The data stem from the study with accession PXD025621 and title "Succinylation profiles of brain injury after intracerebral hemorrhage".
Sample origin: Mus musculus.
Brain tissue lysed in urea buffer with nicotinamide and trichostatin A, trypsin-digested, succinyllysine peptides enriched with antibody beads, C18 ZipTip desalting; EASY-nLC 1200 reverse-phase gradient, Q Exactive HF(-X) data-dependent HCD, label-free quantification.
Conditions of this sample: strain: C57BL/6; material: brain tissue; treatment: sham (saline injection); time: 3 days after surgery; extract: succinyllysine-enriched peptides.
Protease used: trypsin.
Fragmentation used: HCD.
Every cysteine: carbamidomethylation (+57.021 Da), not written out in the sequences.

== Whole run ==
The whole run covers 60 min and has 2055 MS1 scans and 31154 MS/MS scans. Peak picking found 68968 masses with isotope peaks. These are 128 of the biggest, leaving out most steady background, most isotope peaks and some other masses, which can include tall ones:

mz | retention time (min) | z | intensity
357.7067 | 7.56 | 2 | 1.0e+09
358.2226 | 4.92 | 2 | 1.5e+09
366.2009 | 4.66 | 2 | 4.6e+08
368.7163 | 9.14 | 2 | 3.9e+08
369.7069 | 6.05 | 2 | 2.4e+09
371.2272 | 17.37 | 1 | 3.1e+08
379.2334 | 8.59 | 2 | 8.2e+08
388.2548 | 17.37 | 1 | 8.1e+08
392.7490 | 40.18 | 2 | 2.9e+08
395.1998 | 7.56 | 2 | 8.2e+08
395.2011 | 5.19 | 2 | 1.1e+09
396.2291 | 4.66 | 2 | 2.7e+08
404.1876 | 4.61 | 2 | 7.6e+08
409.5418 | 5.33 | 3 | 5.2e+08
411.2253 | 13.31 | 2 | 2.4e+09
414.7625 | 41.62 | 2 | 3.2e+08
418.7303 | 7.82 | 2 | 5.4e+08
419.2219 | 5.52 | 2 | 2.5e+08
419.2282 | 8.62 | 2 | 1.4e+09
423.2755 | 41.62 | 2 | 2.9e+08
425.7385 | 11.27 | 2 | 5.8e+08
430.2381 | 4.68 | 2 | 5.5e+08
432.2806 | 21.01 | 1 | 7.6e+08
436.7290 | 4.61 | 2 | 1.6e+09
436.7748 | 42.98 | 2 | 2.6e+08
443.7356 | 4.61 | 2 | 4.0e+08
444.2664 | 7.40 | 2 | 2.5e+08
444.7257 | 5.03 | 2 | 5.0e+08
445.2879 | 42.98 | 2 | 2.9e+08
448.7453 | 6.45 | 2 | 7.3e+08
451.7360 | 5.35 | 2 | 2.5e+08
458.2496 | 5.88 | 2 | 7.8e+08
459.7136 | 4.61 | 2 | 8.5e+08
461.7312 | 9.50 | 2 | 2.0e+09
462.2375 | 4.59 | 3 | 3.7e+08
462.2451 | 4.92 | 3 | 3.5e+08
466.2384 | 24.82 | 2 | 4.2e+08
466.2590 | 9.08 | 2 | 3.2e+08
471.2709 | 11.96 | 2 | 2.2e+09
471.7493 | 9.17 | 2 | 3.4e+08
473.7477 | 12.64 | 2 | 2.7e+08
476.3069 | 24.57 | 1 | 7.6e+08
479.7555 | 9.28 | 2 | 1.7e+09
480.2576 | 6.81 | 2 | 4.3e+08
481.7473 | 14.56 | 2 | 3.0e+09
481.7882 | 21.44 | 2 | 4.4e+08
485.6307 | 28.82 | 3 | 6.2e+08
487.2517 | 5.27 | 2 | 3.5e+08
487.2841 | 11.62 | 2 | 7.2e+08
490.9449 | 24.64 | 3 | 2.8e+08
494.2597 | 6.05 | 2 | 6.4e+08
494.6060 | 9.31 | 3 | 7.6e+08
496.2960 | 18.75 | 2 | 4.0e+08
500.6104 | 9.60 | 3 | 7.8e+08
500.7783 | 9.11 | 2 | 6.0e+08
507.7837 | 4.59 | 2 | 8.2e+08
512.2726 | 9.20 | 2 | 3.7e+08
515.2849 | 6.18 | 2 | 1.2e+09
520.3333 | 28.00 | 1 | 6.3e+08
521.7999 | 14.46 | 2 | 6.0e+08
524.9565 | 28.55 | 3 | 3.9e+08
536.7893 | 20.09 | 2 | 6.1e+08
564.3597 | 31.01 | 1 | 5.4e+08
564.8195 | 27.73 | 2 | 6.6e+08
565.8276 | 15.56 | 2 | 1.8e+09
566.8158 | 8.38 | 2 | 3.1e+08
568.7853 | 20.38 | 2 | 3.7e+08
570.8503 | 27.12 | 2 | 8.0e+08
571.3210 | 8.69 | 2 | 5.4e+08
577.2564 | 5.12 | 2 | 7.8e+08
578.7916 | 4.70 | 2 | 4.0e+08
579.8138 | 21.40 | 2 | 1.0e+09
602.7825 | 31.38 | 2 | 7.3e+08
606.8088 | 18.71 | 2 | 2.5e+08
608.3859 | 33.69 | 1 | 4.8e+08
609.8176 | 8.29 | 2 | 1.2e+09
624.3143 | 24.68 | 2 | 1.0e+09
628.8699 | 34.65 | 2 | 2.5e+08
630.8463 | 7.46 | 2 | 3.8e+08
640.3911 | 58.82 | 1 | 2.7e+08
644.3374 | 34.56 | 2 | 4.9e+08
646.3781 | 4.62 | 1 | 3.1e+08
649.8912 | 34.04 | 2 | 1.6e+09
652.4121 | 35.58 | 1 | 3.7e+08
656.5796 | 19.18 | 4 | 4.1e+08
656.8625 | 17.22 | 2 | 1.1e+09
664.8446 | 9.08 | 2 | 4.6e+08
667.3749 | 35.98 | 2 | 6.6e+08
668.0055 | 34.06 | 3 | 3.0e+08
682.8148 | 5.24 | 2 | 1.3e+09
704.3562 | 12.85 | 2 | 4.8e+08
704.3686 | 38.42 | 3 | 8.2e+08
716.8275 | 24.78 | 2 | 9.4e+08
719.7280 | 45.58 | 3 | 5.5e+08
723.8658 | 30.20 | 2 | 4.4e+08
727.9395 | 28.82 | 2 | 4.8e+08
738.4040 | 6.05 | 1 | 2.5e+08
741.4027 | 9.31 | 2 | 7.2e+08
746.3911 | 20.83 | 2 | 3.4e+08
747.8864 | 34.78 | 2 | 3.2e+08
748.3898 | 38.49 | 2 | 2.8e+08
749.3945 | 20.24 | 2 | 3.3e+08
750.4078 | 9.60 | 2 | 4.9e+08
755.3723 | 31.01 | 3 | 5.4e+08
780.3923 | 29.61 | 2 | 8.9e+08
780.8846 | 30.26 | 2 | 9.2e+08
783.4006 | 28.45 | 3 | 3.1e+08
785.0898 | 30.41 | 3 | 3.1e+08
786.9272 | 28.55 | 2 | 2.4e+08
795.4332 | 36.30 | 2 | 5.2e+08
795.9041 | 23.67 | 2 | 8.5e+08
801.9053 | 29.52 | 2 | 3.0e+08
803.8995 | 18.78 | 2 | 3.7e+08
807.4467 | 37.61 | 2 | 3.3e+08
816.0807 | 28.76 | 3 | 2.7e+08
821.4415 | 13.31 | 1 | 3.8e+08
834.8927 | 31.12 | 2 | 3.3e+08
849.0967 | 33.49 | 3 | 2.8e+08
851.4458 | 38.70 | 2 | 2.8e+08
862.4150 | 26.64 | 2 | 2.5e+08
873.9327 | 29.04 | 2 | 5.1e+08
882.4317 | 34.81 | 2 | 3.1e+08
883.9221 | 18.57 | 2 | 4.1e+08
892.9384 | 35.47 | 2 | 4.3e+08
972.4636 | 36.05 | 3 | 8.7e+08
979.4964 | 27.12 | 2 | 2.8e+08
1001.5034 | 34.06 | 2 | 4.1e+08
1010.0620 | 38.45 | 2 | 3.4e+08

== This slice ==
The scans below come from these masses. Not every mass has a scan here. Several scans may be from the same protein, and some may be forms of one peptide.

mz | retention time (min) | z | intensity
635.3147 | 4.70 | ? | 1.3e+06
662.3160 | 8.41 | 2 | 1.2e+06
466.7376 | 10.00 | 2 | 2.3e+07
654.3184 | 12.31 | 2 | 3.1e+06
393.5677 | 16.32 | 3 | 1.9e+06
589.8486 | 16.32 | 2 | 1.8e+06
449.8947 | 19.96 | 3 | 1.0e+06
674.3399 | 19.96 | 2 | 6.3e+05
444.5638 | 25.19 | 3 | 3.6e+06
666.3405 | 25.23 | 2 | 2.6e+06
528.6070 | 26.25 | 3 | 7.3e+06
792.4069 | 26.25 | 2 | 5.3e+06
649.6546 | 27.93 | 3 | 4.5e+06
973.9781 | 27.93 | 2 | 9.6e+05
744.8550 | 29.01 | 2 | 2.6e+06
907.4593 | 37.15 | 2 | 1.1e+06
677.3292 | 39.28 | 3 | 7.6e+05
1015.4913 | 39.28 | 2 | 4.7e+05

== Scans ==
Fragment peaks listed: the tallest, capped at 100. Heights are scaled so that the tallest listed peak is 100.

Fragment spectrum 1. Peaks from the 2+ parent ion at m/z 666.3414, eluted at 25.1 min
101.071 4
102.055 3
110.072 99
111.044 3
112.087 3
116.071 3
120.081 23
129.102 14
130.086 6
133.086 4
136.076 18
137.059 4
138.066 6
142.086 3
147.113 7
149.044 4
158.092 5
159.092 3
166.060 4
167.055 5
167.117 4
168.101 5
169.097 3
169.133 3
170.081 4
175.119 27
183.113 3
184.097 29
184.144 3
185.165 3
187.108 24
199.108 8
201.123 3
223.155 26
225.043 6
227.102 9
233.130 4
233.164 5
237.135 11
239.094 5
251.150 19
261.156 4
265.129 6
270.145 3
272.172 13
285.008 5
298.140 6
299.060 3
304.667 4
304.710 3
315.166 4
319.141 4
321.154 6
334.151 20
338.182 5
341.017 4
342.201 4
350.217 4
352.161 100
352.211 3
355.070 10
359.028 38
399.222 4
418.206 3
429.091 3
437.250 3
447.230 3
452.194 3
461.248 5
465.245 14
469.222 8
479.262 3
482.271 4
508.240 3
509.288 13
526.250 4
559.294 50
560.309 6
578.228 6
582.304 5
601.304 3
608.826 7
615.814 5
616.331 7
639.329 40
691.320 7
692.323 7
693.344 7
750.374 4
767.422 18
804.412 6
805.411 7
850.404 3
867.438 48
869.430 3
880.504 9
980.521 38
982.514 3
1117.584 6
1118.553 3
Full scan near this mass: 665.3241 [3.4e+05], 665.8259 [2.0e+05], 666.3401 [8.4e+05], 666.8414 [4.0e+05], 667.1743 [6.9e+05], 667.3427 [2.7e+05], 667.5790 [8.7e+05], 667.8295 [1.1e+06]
Peak annotations:
  175.119 y_1
  338.182 y_2
  469.222 y_3
  582.304 y_4
  639.329 y_5
  867.438 y_6
  980.521 y_7
  1117.584 y_8
  559.294 y_8++
  608.826 y_9++
  352.161 b_3
  465.245 b_4
  750.374 b_6
  158.092 y_1-NH3
  321.154 y_2-NH3
  452.194 y_3-NH3
  850.404 y_6-NH3
  334.151 b_3-H2O
  447.230 b_4-H2O
  187.108 a_2
  437.250 a_4
  223.155 int(HI-CO)
  237.135 int(VH)
  251.150 int(HI)
  342.201 int(IK[Succinyl])
  350.217 int(VHI)
  399.222 int(IK[Succinyl]G)
  479.262 int(HIK[Succinyl])
  110.072 imm. H
  112.087 imm. R-NH3
  136.076 imm. Y
Candidate: DVHIK[Succinyl]GIMYR
Match confidence: firm, 99%

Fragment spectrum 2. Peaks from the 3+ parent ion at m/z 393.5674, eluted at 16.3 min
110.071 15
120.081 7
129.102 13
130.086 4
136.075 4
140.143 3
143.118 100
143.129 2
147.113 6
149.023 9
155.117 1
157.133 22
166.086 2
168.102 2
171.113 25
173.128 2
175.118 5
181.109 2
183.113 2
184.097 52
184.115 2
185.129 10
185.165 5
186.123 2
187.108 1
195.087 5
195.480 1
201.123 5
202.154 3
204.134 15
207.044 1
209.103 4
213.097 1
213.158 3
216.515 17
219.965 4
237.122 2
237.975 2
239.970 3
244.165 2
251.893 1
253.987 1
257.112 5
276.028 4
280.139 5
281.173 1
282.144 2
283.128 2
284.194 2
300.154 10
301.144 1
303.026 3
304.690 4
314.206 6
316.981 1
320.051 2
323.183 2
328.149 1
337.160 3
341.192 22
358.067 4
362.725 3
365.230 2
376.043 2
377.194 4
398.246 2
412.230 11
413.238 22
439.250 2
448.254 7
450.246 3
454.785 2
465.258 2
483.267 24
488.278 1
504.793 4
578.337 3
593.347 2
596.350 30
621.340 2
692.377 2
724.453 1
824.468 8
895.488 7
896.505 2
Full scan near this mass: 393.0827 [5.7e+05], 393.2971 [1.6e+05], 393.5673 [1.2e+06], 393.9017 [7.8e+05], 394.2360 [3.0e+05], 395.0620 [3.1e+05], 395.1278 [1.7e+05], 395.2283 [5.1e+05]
Peak annotations:
  147.113 y_1
  204.134 y_2
  341.192 y_3
  412.230 y_4
  483.267 y_5
  596.350 y_6
  824.468 y_7
  895.488 y_8
  448.254 y_8++
  504.793 y_9++
  171.113 b_2
  284.194 b_3
  488.278 b_9++
  129.102 y_1-H2O
  130.086 y_1-NH3
  186.123 y_2-H2O
  187.108 y_2-NH3
  323.183 y_3-H2O
  143.118 a_2
  157.133 int(LA-CO)
  181.109 int(AH-CO)
  185.129 int(LA)
  185.165 int(VL-CO)
  195.087 int(HG)
  209.103 int(AH)
  213.158 int(VL)
  280.139 int(AAH)
  300.154 int(AK[Succinyl])
  337.160 int(AAHG)
  413.238 int(LAK[Succinyl])
  110.071 imm. H
Candidate: AVLAK[Succinyl]LAAHGK
Match confidence: firm, 99%

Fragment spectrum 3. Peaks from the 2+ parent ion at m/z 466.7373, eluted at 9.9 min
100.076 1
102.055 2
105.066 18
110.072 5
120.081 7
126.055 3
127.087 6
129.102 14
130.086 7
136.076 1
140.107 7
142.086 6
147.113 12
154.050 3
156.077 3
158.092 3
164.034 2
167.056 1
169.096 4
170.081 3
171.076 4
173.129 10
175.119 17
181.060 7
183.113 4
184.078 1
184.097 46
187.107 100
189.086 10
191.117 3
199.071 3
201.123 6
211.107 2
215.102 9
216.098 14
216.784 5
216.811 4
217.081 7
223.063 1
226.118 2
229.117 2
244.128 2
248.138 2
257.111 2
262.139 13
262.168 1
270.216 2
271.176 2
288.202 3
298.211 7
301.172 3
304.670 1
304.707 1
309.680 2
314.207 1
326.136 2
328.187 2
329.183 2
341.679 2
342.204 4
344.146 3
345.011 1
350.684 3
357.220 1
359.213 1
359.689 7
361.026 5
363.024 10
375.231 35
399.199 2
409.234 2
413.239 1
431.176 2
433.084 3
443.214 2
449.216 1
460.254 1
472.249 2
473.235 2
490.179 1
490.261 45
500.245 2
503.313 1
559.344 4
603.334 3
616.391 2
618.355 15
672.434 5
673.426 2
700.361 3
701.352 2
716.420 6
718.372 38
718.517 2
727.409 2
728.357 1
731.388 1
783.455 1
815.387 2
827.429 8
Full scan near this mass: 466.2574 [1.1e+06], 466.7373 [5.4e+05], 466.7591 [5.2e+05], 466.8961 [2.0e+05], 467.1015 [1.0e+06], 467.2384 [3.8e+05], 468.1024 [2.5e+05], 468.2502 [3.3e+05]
Peak annotations:
  175.119 y_1
  288.202 y_2
  375.231 y_3
  490.261 y_4
  718.372 y_5
  359.689 y_5++
  215.102 b_2
  443.214 b_3
  158.092 y_1-NH3
  271.176 y_2-NH3
  357.220 y_3-H2O
  472.249 y_4-H2O
  473.235 y_4-NH3
  700.361 y_5-H2O
  350.684 y_5-H2O++
  187.107 a_2
  173.129 int(SI-CO)
  183.113 int(SI-H2O)
  201.123 int(SI)
  328.187 int(VK[Succinyl])
  344.146 int(K[Succinyl]D)
  431.176 int(K[Succinyl]DS)
Candidate: DVK[Succinyl]DSIR
Match confidence: fair, 80%

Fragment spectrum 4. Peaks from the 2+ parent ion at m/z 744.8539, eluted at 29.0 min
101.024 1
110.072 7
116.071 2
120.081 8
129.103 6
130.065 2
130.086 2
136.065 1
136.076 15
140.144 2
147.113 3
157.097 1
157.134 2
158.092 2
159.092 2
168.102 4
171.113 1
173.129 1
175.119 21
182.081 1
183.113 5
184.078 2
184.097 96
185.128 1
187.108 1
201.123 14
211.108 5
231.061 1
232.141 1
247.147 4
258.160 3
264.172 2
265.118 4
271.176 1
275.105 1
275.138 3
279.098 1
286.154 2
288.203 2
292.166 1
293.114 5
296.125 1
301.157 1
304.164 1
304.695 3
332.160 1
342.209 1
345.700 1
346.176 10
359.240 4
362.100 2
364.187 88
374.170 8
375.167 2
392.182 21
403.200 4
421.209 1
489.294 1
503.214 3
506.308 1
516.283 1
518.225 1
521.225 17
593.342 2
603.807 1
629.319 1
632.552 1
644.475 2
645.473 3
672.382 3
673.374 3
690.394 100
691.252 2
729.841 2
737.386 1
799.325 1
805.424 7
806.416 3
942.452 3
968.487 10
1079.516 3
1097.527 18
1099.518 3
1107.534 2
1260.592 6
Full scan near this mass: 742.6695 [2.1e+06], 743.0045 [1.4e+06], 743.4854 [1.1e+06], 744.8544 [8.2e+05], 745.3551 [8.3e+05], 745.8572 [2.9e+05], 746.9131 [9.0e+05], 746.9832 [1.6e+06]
Peak annotations:
  175.119 y_1
  288.203 y_2
  359.240 y_3
  506.308 y_4
  593.342 y_5
  690.394 y_6
  345.700 y_6++
  805.424 y_7
  968.487 y_8
  1097.527 y_9
  1260.592 y_10
  392.182 b_2
  521.225 b_3
  158.092 y_1-NH3
  271.176 y_2-NH3
  672.382 y_6-H2O
  673.374 y_6-NH3
  1079.516 y_9-H2O
  374.170 b_2-H2O
  503.214 b_3-H2O
  201.123 a_1
  364.187 a_2
  157.134 int(AI-CO)
  185.128 int(AI)
  265.118 int(YE-CO)
  275.105 int(YE-H2O)
  279.098 int(YD)
  293.114 int(YE)
  332.160 int(PSF)
  403.200 int(PSFA)
  516.283 int(PSFAI)
  120.081 imm. F
  136.076 imm. Y
Candidate: K[Succinyl]YEYDPSFAIR
Match confidence: firm, 99%

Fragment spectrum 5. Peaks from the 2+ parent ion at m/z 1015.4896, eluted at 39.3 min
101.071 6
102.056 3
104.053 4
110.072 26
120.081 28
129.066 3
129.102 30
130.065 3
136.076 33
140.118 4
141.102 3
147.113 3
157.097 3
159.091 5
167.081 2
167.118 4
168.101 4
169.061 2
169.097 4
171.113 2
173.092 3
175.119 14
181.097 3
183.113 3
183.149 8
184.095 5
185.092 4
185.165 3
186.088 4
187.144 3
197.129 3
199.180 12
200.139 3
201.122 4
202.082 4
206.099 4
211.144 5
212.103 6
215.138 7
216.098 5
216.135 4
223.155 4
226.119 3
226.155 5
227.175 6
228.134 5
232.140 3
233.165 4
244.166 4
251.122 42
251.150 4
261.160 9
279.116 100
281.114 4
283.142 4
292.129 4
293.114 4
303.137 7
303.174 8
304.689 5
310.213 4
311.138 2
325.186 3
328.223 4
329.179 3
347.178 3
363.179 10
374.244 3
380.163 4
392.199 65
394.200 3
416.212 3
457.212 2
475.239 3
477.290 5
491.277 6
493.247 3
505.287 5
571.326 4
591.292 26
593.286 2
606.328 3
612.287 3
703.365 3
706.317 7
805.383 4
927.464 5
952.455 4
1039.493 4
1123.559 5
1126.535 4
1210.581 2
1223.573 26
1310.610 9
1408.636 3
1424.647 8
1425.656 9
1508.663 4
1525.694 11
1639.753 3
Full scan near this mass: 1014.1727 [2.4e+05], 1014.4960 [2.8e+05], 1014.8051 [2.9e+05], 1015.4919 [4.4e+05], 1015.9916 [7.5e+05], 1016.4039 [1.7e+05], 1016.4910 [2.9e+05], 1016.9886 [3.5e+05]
Peak annotations:
  175.119 y_1
  363.179 y_3
  591.292 y_4
  706.317 y_5
  805.383 y_6
  952.455 y_7
  1039.493 y_8
  1223.573 y_10
  612.287 y_10++
  1310.610 y_11
  1424.647 y_12
  1525.694 y_13
  279.116 b_2
  392.199 b_3
  505.287 b_4
  606.328 b_5
  1508.663 y_13-NH3
  251.122 a_2
  477.290 a_4
  157.097 int(SP-CO)
  167.081 int(SP-H2O)
  185.092 int(SP)
  187.144 int(IT-CO)
  197.129 int(IT-H2O)
  199.180 int(LI-CO)
  202.082 int(NS)
  215.138 int(IT)
  216.098 int(TN)
  227.175 int(LI)
  233.165 int(FL-CO)
  261.160 int(FL)
  310.213 int(LIT-H2O)
  328.223 int(LIT)
  329.179 int(ITN)
  374.244 int(FLI)
  416.212 int(ITNS)
  104.053 imm. M
  120.081 imm. F
  1425.656 y_12 isotope
Candidate: MFLITNSPSSFVDK[Succinyl]GMR
Match confidence: firm, 99%

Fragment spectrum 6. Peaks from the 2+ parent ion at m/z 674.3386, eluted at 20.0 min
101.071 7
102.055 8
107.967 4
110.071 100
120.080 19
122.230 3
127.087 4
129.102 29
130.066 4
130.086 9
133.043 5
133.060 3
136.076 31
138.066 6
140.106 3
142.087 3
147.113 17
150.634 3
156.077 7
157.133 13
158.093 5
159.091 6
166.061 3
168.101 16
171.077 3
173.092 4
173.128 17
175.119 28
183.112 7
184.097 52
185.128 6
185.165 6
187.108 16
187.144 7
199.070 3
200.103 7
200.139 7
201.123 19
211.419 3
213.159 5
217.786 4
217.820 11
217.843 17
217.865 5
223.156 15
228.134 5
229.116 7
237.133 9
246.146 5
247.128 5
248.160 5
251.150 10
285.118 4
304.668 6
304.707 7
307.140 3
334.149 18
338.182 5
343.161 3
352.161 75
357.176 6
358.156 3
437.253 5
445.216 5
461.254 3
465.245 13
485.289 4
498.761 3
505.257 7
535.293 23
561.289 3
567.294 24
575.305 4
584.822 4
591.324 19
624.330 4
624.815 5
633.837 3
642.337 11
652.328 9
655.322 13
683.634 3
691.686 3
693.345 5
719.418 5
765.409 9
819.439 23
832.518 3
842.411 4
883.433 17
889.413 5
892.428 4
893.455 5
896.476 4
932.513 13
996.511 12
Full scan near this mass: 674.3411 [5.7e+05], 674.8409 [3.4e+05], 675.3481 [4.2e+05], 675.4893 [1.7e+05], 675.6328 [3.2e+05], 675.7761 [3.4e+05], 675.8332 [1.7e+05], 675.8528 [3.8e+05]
Against scan 1, the neutral mass is about 15.99 Da heavier. Recurring here: scan 1's b_3, b_4, y_1 and y_2. Moved by the same mass, divided by the ion's charge: scan 1's y_5 to 655.322, y_6 to 883.433, y_7 to 996.511, y_8++ to 567.294.
Peak annotations:
  175.119 y_1
  338.182 y_2
  655.322 y_5
  883.433 y_6
  996.511 y_7
  498.761 y_7++
  567.294 y_8++
  352.161 b_3
  465.245 b_4
  158.093 y_1-NH3
  591.324 y_5-CH4SO
  819.439 y_6-CH4SO
  932.513 y_7-CH4SO
  535.293 y_8-CH4SO++
  334.149 b_3-H2O
  187.108 a_2
  437.253 a_4
  642.337 prec-CH4SO++
  110.071 imm. H
  136.076 imm. Y
Candidate: DVHIK[Succinyl]GIM[Oxidation]YR
Match confidence: firm, 98%

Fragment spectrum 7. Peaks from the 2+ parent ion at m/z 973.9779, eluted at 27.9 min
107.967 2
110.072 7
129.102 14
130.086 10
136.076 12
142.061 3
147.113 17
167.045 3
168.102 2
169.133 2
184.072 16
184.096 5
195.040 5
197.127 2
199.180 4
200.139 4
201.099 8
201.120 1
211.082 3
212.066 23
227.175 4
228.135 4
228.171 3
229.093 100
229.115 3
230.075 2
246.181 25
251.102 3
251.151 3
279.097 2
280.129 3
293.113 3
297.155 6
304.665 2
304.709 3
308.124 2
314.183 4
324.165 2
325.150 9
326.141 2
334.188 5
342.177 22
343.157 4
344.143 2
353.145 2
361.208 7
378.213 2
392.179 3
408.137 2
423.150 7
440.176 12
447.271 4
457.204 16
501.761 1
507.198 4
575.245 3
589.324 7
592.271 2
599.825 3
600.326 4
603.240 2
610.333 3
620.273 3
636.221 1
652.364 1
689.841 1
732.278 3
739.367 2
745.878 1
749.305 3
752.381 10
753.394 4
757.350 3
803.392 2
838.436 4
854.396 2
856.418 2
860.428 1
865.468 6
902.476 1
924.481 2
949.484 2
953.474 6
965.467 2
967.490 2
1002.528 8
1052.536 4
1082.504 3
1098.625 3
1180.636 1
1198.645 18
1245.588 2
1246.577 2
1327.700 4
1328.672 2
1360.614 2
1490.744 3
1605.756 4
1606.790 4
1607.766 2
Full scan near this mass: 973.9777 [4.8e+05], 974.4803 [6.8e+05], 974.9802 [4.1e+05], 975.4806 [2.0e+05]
Peak annotations:
  147.113 y_1
  246.181 y_2
  361.208 y_3
  589.324 y_4
  752.381 y_5
  865.468 y_6
  1002.528 y_7
  501.761 y_7++
  1198.645 y_9
  599.825 y_9++
  1327.700 y_10
  1490.744 y_11
  745.878 y_11++
  1605.756 y_12
  803.392 y_12++
  229.093 b_2
  342.177 b_3
  457.204 b_4
  620.273 b_5
  749.305 b_6
  1082.504 b_9
  129.102 y_1-H2O
  130.086 y_1-NH3
  228.171 y_2-H2O
  1180.636 y_9-H2O
  211.082 b_2-H2O
  212.066 b_2-NH3
  324.165 b_3-H2O
  325.150 b_3-NH3
  440.176 b_4-NH3
  603.240 b_5-NH3
  732.278 b_6-NH3
  201.099 a_2
  314.183 a_3
  592.271 a_5
  965.467 prec-NH3++
  169.133 int(PV-CO)
  197.127 int(PV)
  200.139 int(NI-CO)
  228.135 int(NI)
  251.102 int(DY-CO)
  251.151 int(HL)
  279.097 int(DY)
  293.113 int(YE)
  334.188 int(PVH)
  344.143 int(K[Succinyl]D)
  392.179 int(YK[Succinyl])
  408.137 int(DYE)
  447.271 int(PVHL)
  610.333 int(PVHLY)
  110.072 imm. H
  136.076 imm. Y
  600.326 y_9++ isotope
Candidate: NNIDYEPVHLYK[Succinyl]DVK
Match confidence: firm, 99%

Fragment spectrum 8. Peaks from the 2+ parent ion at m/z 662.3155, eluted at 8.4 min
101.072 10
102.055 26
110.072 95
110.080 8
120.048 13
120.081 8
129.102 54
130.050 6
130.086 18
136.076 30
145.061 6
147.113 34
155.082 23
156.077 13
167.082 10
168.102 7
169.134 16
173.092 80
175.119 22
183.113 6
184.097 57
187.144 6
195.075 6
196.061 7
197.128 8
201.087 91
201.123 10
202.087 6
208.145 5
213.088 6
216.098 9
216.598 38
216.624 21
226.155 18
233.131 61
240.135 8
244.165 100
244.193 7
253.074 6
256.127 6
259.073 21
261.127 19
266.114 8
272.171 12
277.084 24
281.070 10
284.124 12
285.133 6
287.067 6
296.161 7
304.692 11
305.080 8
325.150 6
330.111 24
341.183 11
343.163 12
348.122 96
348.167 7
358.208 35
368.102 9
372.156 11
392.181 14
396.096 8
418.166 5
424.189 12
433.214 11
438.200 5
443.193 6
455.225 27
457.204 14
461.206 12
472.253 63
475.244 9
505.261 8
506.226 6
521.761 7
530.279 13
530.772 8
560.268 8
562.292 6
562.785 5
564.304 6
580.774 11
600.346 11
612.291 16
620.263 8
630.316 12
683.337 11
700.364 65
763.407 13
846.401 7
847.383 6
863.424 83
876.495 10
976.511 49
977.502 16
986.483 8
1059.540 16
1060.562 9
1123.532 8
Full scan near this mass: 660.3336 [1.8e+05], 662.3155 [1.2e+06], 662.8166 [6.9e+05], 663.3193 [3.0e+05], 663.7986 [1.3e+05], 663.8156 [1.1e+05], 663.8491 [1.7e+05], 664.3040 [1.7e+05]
Peak annotations:
  147.113 y_1
  244.165 y_2
  358.208 y_3
  472.253 y_4
  700.364 y_5
  863.424 y_6
  976.511 y_7
  201.087 b_2
  348.122 b_3
  461.206 b_4
  129.102 y_1-H2O
  130.086 y_1-NH3
  226.155 y_2-H2O
  341.183 y_3-NH3
  455.225 y_4-NH3
  683.337 y_5-NH3
  846.401 y_6-NH3
  1059.540 y_8-CH4SO
  284.124 b_3-CH4SO
  330.111 b_3-H2O
  443.193 b_4-H2O
  560.268 b_5-CH4SO
  173.092 a_2
  433.214 a_4
  630.316 prec-CH4SO++
  233.131 int(M[Oxidation]L-CO)
  259.073 int(EM[Oxidation]-H2O)
  261.127 int(M[Oxidation]L)
  277.084 int(EM[Oxidation])
  343.163 int(K[Succinyl]N)
  392.181 int(YK[Succinyl])
  424.189 int(M[Oxidation]LY)
  457.204 int(K[Succinyl]NN)
  506.226 int(YK[Succinyl]N)
  620.263 int(YK[Succinyl]NN)
  102.055 imm. E
  136.076 imm. Y
Candidate: AEM[Oxidation]LYK[Succinyl]NNPK
Match confidence: firm, 99%

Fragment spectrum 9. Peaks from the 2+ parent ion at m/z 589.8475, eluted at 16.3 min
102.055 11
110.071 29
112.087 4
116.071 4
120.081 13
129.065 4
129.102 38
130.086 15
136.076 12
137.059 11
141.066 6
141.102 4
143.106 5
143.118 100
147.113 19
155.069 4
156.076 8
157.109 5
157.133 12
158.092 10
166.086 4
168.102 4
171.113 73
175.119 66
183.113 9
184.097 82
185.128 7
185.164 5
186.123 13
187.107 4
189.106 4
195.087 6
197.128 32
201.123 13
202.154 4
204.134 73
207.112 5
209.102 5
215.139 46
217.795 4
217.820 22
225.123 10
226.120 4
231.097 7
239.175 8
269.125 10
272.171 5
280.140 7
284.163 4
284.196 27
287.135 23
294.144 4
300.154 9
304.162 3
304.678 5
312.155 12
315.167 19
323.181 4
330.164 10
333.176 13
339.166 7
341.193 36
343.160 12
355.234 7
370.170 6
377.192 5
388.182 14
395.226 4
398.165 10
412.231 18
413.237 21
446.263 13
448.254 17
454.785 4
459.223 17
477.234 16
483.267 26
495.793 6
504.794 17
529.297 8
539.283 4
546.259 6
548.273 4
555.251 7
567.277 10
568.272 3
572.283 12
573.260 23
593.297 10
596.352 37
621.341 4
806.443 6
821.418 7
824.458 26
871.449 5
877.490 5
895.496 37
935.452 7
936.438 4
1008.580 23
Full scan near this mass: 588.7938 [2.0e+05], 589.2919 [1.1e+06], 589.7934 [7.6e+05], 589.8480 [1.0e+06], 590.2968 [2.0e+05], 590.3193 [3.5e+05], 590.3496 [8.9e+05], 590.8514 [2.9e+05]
Same neutral mass as scan 2, in a different charge state and at about the same time. Shared peaks include scan 2's y_3, y_4, y_5, y_6, y_7, y_8, y_8++ and y_9++.
Peak annotations:
  147.113 y_1
  204.134 y_2
  341.193 y_3
  412.231 y_4
  483.267 y_5
  596.352 y_6
  824.458 y_7
  895.496 y_8
  448.254 y_8++
  1008.580 y_9
  504.794 y_9++
  171.113 b_2
  284.196 b_3
  355.234 b_4
  129.102 y_1-H2O
  130.086 y_1-NH3
  186.123 y_2-H2O
  187.107 y_2-NH3
  323.181 y_3-H2O
  143.118 a_2
  280.140 int(AAH)
  413.237 int(LAK[Succinyl])
  110.071 imm. H
Candidate: AVLAK[Succinyl]LAAHGK
Match confidence: firm, 99%

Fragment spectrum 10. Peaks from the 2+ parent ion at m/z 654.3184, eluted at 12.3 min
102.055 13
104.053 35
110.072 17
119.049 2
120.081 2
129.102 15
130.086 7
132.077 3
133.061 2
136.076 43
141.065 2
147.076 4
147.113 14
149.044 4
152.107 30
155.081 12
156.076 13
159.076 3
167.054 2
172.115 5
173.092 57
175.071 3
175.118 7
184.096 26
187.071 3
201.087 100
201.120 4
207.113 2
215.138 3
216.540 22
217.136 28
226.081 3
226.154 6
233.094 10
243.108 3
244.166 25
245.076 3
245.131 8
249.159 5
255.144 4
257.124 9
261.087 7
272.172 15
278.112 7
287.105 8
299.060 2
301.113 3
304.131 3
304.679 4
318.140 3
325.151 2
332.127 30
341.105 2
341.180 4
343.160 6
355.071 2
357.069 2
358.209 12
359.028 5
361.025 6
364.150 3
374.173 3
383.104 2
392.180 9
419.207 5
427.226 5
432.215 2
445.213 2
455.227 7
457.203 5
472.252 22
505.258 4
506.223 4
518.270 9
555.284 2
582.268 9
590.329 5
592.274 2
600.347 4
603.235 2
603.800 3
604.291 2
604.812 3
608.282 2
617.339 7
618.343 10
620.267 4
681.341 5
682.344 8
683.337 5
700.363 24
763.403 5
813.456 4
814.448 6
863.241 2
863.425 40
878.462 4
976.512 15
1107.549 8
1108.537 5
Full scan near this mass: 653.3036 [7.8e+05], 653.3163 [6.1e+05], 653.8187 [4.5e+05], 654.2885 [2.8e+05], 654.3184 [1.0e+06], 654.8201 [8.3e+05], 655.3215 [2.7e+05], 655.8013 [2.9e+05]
Relative to scan 8, this peptide measures about 15.99 Da lighter. Recurring here: that scan's b_2, y_1, y_2, y_3, y_4, y_5, y_6 and y_7. Moved by the same mass: scan 8's b_3 to 332.127, b_4 to 445.213.
Peak annotations:
  147.113 y_1
  244.166 y_2
  358.209 y_3
  472.252 y_4
  700.363 y_5
  863.425 y_6
  432.215 y_6++
  976.512 y_7
  1107.549 y_8
  201.087 b_2
  332.127 b_3
  445.213 b_4
  608.282 b_5
  129.102 y_1-H2O
  130.086 y_1-NH3
  226.154 y_2-H2O
  341.180 y_3-NH3
  455.227 y_4-NH3
  683.337 y_5-NH3
  173.092 a_2
  304.131 a_3
  217.136 int(ML-CO)
  245.131 int(ML)
  343.160 int(K[Succinyl]N)
  374.173 int(EML)
  392.180 int(YK[Succinyl])
  457.203 int(K[Succinyl]NN)
  506.223 int(YK[Succinyl]N)
  620.267 int(YK[Succinyl]NN)
  102.055 imm. E
  104.053 imm. M
  136.076 imm. Y
Candidate: AEMLYK[Succinyl]NNPK
Match confidence: firm, 99%

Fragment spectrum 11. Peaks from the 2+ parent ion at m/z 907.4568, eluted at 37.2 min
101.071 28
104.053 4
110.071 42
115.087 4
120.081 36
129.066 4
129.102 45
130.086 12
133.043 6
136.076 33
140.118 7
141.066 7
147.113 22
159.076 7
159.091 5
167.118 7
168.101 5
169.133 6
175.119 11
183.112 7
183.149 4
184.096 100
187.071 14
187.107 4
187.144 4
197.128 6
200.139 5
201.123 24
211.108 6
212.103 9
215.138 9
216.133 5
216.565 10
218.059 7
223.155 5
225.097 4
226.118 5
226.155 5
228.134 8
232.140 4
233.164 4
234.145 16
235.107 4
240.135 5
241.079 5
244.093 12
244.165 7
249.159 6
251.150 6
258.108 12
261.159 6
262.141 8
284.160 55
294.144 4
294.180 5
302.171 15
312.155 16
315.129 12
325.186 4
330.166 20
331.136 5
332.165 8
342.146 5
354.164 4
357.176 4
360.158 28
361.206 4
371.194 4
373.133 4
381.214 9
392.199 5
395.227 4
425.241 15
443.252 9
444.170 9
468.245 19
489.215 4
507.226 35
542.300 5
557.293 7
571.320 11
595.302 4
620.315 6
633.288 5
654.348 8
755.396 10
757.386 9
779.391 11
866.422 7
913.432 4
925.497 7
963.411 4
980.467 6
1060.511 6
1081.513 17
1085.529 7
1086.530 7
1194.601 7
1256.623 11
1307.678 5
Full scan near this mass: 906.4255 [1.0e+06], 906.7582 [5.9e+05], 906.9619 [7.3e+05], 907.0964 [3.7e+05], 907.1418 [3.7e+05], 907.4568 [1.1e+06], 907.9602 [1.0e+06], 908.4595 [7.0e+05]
Peak annotations:
  147.113 y_1
  262.141 y_2
  361.206 y_3
  595.302 y_5
  779.391 y_7
  866.422 y_8
  980.467 y_9
  1081.513 y_10
  1194.601 y_11
  1307.678 y_12
  654.348 y_12++
  360.158 b_2
  507.226 b_3
  620.315 b_4
  129.102 y_1-H2O
  130.086 y_1-NH3
  342.146 b_2-H2O
  489.215 b_3-H2O
  201.123 a_1
  332.165 a_2
  392.199 int(MFL)
  633.288 int(PSSFVD)
  104.053 imm. M
  120.081 imm. F
Candidate: K[Succinyl]MFLITNSPSSFVDK
Match confidence: firm, 99%
Likely also present: ADQELMTYSHDNIICGITSVSFSK (3+), giving b_2 187.071, y_2 234.145, b_3 315.129, y_3 381.214, b_4 444.170, y_4 468.245, y_7 755.396, y_9 925.497, y_10 1085.529

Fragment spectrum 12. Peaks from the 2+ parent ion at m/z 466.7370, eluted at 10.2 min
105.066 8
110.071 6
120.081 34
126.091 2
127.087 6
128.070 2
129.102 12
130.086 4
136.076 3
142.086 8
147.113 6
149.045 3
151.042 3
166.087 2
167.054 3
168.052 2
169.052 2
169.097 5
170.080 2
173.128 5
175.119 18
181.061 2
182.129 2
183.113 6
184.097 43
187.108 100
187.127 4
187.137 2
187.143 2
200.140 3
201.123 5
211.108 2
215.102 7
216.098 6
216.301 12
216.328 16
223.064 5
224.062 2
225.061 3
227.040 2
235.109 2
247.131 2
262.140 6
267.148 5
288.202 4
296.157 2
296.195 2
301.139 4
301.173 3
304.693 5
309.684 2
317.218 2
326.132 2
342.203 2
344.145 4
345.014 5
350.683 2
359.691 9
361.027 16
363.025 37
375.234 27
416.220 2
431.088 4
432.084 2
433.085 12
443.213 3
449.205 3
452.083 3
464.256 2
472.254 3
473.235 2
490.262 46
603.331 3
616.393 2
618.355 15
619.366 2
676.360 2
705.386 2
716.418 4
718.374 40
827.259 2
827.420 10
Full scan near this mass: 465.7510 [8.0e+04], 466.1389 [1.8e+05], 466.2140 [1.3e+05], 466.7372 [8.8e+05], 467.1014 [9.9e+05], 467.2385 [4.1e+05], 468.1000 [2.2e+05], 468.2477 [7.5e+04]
Peak annotations:
  175.119 y_1
  288.202 y_2
  375.234 y_3
  490.262 y_4
  718.374 y_5
  359.691 y_5++
  215.102 b_2
  443.213 b_3
  472.254 y_4-H2O
  473.235 y_4-NH3
  350.683 y_5-H2O++
  187.108 a_2
Candidate: DVK[Succinyl]DSIR
Match confidence: fair, 70%

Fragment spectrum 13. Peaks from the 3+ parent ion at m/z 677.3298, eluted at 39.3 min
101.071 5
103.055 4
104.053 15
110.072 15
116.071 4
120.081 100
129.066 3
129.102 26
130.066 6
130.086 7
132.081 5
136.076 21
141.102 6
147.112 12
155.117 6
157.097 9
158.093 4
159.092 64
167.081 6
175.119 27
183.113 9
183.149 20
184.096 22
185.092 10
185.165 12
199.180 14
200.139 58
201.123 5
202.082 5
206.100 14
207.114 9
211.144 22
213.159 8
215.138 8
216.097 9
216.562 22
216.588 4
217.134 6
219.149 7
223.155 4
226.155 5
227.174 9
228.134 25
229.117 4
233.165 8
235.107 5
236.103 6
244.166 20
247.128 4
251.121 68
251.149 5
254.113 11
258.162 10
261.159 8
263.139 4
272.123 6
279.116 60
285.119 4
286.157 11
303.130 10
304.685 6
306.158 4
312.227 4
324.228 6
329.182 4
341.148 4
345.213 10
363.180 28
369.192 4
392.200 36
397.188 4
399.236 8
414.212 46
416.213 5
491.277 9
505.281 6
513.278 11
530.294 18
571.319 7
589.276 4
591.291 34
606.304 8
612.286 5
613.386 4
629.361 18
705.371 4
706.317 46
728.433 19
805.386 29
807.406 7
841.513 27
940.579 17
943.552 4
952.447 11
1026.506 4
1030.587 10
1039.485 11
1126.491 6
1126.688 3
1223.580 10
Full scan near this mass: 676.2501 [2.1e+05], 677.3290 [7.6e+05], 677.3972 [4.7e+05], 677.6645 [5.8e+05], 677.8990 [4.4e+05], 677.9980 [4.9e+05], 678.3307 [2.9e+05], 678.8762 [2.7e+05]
Same neutral mass as scan 5, in a different charge state and at about the same time. Recurring here: scan 5's y_3, y_4, y_5, y_6, y_7, y_8, y_10 and y_10++.
Peak annotations:
  175.119 y_1
  306.158 y_2
  363.180 y_3
  591.291 y_4
  706.317 y_5
  805.386 y_6
  952.447 y_7
  1039.485 y_8
  1223.580 y_10
  612.286 y_10++
  279.116 b_2
  392.200 b_3
  505.281 b_4
  807.406 b_7
  158.093 y_1-NH3
  251.121 a_2
  254.113 int(SPS-H2O)
  272.123 int(SPS)
  285.119 int(TNS-H2O)
  303.130 int(TNS)
  329.182 int(ITN)
  416.213 int(ITNS)
  104.053 imm. M
  120.081 imm. F
Candidate: MFLITNSPSSFVDK[Succinyl]GMR
Match confidence: firm, 99%
Likely also present: NLWVLVVGQTPK (2+), giving y_1 147.112, b_2 228.134, y_2 244.166, y_3 345.213, b_3 414.212, b_4 513.278, y_5 530.294, y_6 629.361, y_7 728.433, y_8 841.513, y_9 940.579

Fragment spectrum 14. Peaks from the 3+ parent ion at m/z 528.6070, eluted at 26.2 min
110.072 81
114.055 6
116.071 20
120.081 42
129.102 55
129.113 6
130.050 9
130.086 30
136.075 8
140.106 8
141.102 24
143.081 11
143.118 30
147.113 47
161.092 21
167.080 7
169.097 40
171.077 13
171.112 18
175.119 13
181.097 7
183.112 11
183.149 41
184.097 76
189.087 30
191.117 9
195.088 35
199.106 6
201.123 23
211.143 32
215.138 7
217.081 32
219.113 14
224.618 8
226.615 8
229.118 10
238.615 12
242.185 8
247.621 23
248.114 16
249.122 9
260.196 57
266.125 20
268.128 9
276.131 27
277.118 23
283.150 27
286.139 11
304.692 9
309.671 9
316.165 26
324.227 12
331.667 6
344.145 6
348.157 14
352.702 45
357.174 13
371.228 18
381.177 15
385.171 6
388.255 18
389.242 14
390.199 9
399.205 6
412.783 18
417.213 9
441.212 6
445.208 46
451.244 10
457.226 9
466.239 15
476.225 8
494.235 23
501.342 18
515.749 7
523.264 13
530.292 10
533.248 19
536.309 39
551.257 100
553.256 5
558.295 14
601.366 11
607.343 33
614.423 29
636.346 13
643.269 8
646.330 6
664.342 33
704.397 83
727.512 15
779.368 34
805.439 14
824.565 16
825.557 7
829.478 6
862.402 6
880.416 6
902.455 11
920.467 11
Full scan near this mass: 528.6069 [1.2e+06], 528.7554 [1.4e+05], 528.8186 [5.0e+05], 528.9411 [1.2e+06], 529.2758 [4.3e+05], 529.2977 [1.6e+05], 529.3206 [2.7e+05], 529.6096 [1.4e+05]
Peak annotations:
  147.113 y_1
  260.196 y_2
  389.242 y_3
  536.309 y_4
  607.343 y_5
  704.397 y_6
  352.702 y_6++
  805.439 y_7
  920.467 y_8
  195.088 b_2
  266.125 b_3
  494.235 b_4
  247.621 b_4++
  551.257 b_5
  276.131 b_5++
  664.342 b_6
  779.368 b_7
  880.416 b_8
  129.102 y_1-H2O
  130.086 y_1-NH3
  242.185 y_2-H2O
  371.228 y_3-H2O
  902.455 y_8-H2O
  248.114 b_3-H2O
  476.225 b_4-H2O
  238.615 b_4-H2O++
  533.248 b_5-H2O
  646.330 b_6-H2O
  862.402 b_8-H2O
  515.749 b_10-H2O++
  466.239 a_4
  523.264 a_5
  636.346 a_6
  141.102 int(PA-CO)
  143.118 int(GL-CO)
  169.097 int(PA)
  171.112 int(GL)
  181.097 int(TP-H2O)
  189.087 int(DT-CO)
  191.117 int(AF-CO)
  199.106 int(TP)
  201.123 int(LD-CO)
  217.081 int(DT)
  219.113 int(AF)
  229.118 int(LD)
  249.122 int(FE-CO)
  277.118 int(FE)
  286.139 int(K[Succinyl]G)
  316.165 int(PAF)
  348.157 int(AFE)
  357.174 int(GAK[Succinyl])
  385.171 int(DTPA)
  390.199 int(FEL)
  417.213 int(TPAF)
  445.208 int(PAFE)
  558.295 int(PAFEL)
  110.072 imm. H
  120.081 imm. F
Candidate: HGAK[Succinyl]GLDTPAFELK
Match confidence: firm, 99%

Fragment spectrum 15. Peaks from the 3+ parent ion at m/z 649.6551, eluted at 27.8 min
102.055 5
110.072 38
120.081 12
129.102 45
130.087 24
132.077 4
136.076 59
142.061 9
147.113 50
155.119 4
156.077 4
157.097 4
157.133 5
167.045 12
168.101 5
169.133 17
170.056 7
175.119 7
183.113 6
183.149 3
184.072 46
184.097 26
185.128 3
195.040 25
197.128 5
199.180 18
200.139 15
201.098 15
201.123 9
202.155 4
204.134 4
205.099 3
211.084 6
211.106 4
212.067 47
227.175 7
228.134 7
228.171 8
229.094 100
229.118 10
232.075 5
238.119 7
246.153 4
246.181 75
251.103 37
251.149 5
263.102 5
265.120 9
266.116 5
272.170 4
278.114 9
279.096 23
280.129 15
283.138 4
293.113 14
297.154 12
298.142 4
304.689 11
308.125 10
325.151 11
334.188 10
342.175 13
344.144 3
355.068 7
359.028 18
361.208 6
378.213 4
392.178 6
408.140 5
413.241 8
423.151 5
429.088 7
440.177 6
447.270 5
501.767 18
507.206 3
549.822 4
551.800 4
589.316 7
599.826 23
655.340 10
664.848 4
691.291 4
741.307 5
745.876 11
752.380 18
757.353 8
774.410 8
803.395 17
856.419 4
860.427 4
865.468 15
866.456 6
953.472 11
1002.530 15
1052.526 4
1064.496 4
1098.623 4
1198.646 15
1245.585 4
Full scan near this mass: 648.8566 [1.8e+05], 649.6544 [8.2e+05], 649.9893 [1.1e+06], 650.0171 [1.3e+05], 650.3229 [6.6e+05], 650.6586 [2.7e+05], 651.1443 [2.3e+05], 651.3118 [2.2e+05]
Same neutral mass as scan 7, at another charge and at about the same time. Shared peaks include that scan's y_5, y_6, y_7, y_7++, y_9, y_9++, y_11++ and y_12++.
Peak annotations:
  147.113 y_1
  246.181 y_2
  361.208 y_3
  589.316 y_4
  752.380 y_5
  865.468 y_6
  1002.530 y_7
  501.767 y_7++
  1198.646 y_9
  599.826 y_9++
  745.876 y_11++
  803.395 y_12++
  229.094 b_2
  342.175 b_3
  129.102 y_1-H2O
  130.087 y_1-NH3
  228.171 y_2-H2O
  655.340 y_10-H2O++
  211.084 b_2-H2O
  212.067 b_2-NH3
  325.151 b_3-NH3
  440.177 b_4-NH3
  201.098 a_2
  169.133 int(PV-CO)
  197.128 int(PV)
  200.139 int(NI-CO)
  201.123 int(ID-CO)
  228.134 int(NI)
  229.118 int(ID)
  251.103 int(DY-CO)
  251.149 int(HL)
  265.120 int(YE-CO)
  279.096 int(DY)
  293.113 int(YE)
  334.188 int(PVH)
  344.144 int(K[Succinyl]D)
  408.140 int(DYE)
  447.270 int(PVHL)
  507.206 int(YK[Succinyl]D)
  102.055 imm. E
  110.072 imm. H
  136.076 imm. Y
Candidate: NNIDYEPVHLYK[Succinyl]DVK
Match confidence: firm, 99%

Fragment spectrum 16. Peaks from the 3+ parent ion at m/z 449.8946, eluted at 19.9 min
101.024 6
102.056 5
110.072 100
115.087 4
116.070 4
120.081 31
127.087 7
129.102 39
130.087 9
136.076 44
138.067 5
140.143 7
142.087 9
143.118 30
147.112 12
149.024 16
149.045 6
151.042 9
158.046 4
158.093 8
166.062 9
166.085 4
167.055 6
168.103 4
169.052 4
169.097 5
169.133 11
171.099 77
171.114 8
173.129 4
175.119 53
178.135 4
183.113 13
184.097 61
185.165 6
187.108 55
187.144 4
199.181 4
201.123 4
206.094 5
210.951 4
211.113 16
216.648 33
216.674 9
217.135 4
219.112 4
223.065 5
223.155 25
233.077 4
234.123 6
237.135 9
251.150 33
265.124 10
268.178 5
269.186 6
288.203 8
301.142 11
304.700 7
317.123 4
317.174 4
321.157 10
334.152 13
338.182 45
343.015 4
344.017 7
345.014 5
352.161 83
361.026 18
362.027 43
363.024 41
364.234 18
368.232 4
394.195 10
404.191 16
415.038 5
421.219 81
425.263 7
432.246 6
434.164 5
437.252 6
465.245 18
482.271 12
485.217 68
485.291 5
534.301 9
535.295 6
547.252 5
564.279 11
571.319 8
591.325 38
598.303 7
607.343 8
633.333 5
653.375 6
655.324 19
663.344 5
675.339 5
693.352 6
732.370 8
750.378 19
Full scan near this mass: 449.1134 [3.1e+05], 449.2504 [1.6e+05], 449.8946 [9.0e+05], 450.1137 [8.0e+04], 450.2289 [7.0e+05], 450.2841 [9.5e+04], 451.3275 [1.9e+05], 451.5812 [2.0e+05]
The same neutral mass as scan 6, in a different charge state and at about the same time. Shared peaks include scan 6's b_3, b_4, y_1, y_2 and y_5.
Peak annotations:
  175.119 y_1
  338.182 y_2
  485.217 y_3
  598.303 y_4
  655.324 y_5
  352.161 b_3
  465.245 b_4
  693.352 b_5
  750.378 b_6
  158.093 y_1-NH3
  321.157 y_2-NH3
  421.219 y_3-CH4SO
  534.301 y_4-CH4SO
  591.325 y_5-CH4SO
  334.152 b_3-H2O
  732.370 b_6-H2O
  187.108 a_2
  437.252 a_4
  110.072 imm. H
  136.076 imm. Y
Candidate: DVHIK[Succinyl]GIM[Oxidation]YR
Match confidence: firm, 99%

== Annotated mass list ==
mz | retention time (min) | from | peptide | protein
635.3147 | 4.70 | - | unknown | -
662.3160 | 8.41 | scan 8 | AEM[Oxidation]LYK[Succinyl]NNPK | Hars2
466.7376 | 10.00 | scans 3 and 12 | DVK[Succinyl]DSIR (uncertain) | Nt5dc3, if the peptide is right
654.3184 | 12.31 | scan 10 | AEMLYK[Succinyl]NNPK | Hars2
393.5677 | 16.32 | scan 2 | AVLAK[Succinyl]LAAHGK | Nt5dc3
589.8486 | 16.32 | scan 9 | AVLAK[Succinyl]LAAHGK | Nt5dc3
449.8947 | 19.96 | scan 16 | DVHIK[Succinyl]GIM[Oxidation]YR | Nt5dc3
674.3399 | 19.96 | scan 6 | DVHIK[Succinyl]GIM[Oxidation]YR | Nt5dc3
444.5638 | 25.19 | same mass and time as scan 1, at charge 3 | DVHIK[Succinyl]GIMYR | Nt5dc3
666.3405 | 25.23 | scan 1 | DVHIK[Succinyl]GIMYR | Nt5dc3
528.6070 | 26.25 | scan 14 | HGAK[Succinyl]GLDTPAFELK | Hars2
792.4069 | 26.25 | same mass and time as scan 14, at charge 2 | HGAK[Succinyl]GLDTPAFELK | Hars2
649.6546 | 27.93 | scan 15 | NNIDYEPVHLYK[Succinyl]DVK | Nt5dc3
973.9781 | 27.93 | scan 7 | NNIDYEPVHLYK[Succinyl]DVK | Nt5dc3
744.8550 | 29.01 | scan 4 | K[Succinyl]YEYDPSFAIR | Nt5dc3
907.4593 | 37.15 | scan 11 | K[Succinyl]MFLITNSPSSFVDK | Nt5dc3
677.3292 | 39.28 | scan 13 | MFLITNSPSSFVDK[Succinyl]GMR | Nt5dc3
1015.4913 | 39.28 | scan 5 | MFLITNSPSSFVDK[Succinyl]GMR | Nt5dc3

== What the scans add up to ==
- Scans 1, 2, 4, 5, 6, 7, 9, 11, 13, 15 and 16: 6 peptides of 5'-nucleotidase domain-containing protein 3 (Nt5dc3, Q3UHB1). These scans cover residues 136-146, 235-249, 254-263 and 281-309 of its 546 residues. Scans 3 and 12 may belong here too.
- Scans 8, 10 and 14: 2 peptides of Histidine--tRNA ligase, mitochondrial (Hars2, Q99KK9). These scans cover residues 87-100 and 438-447 of its 505 residues.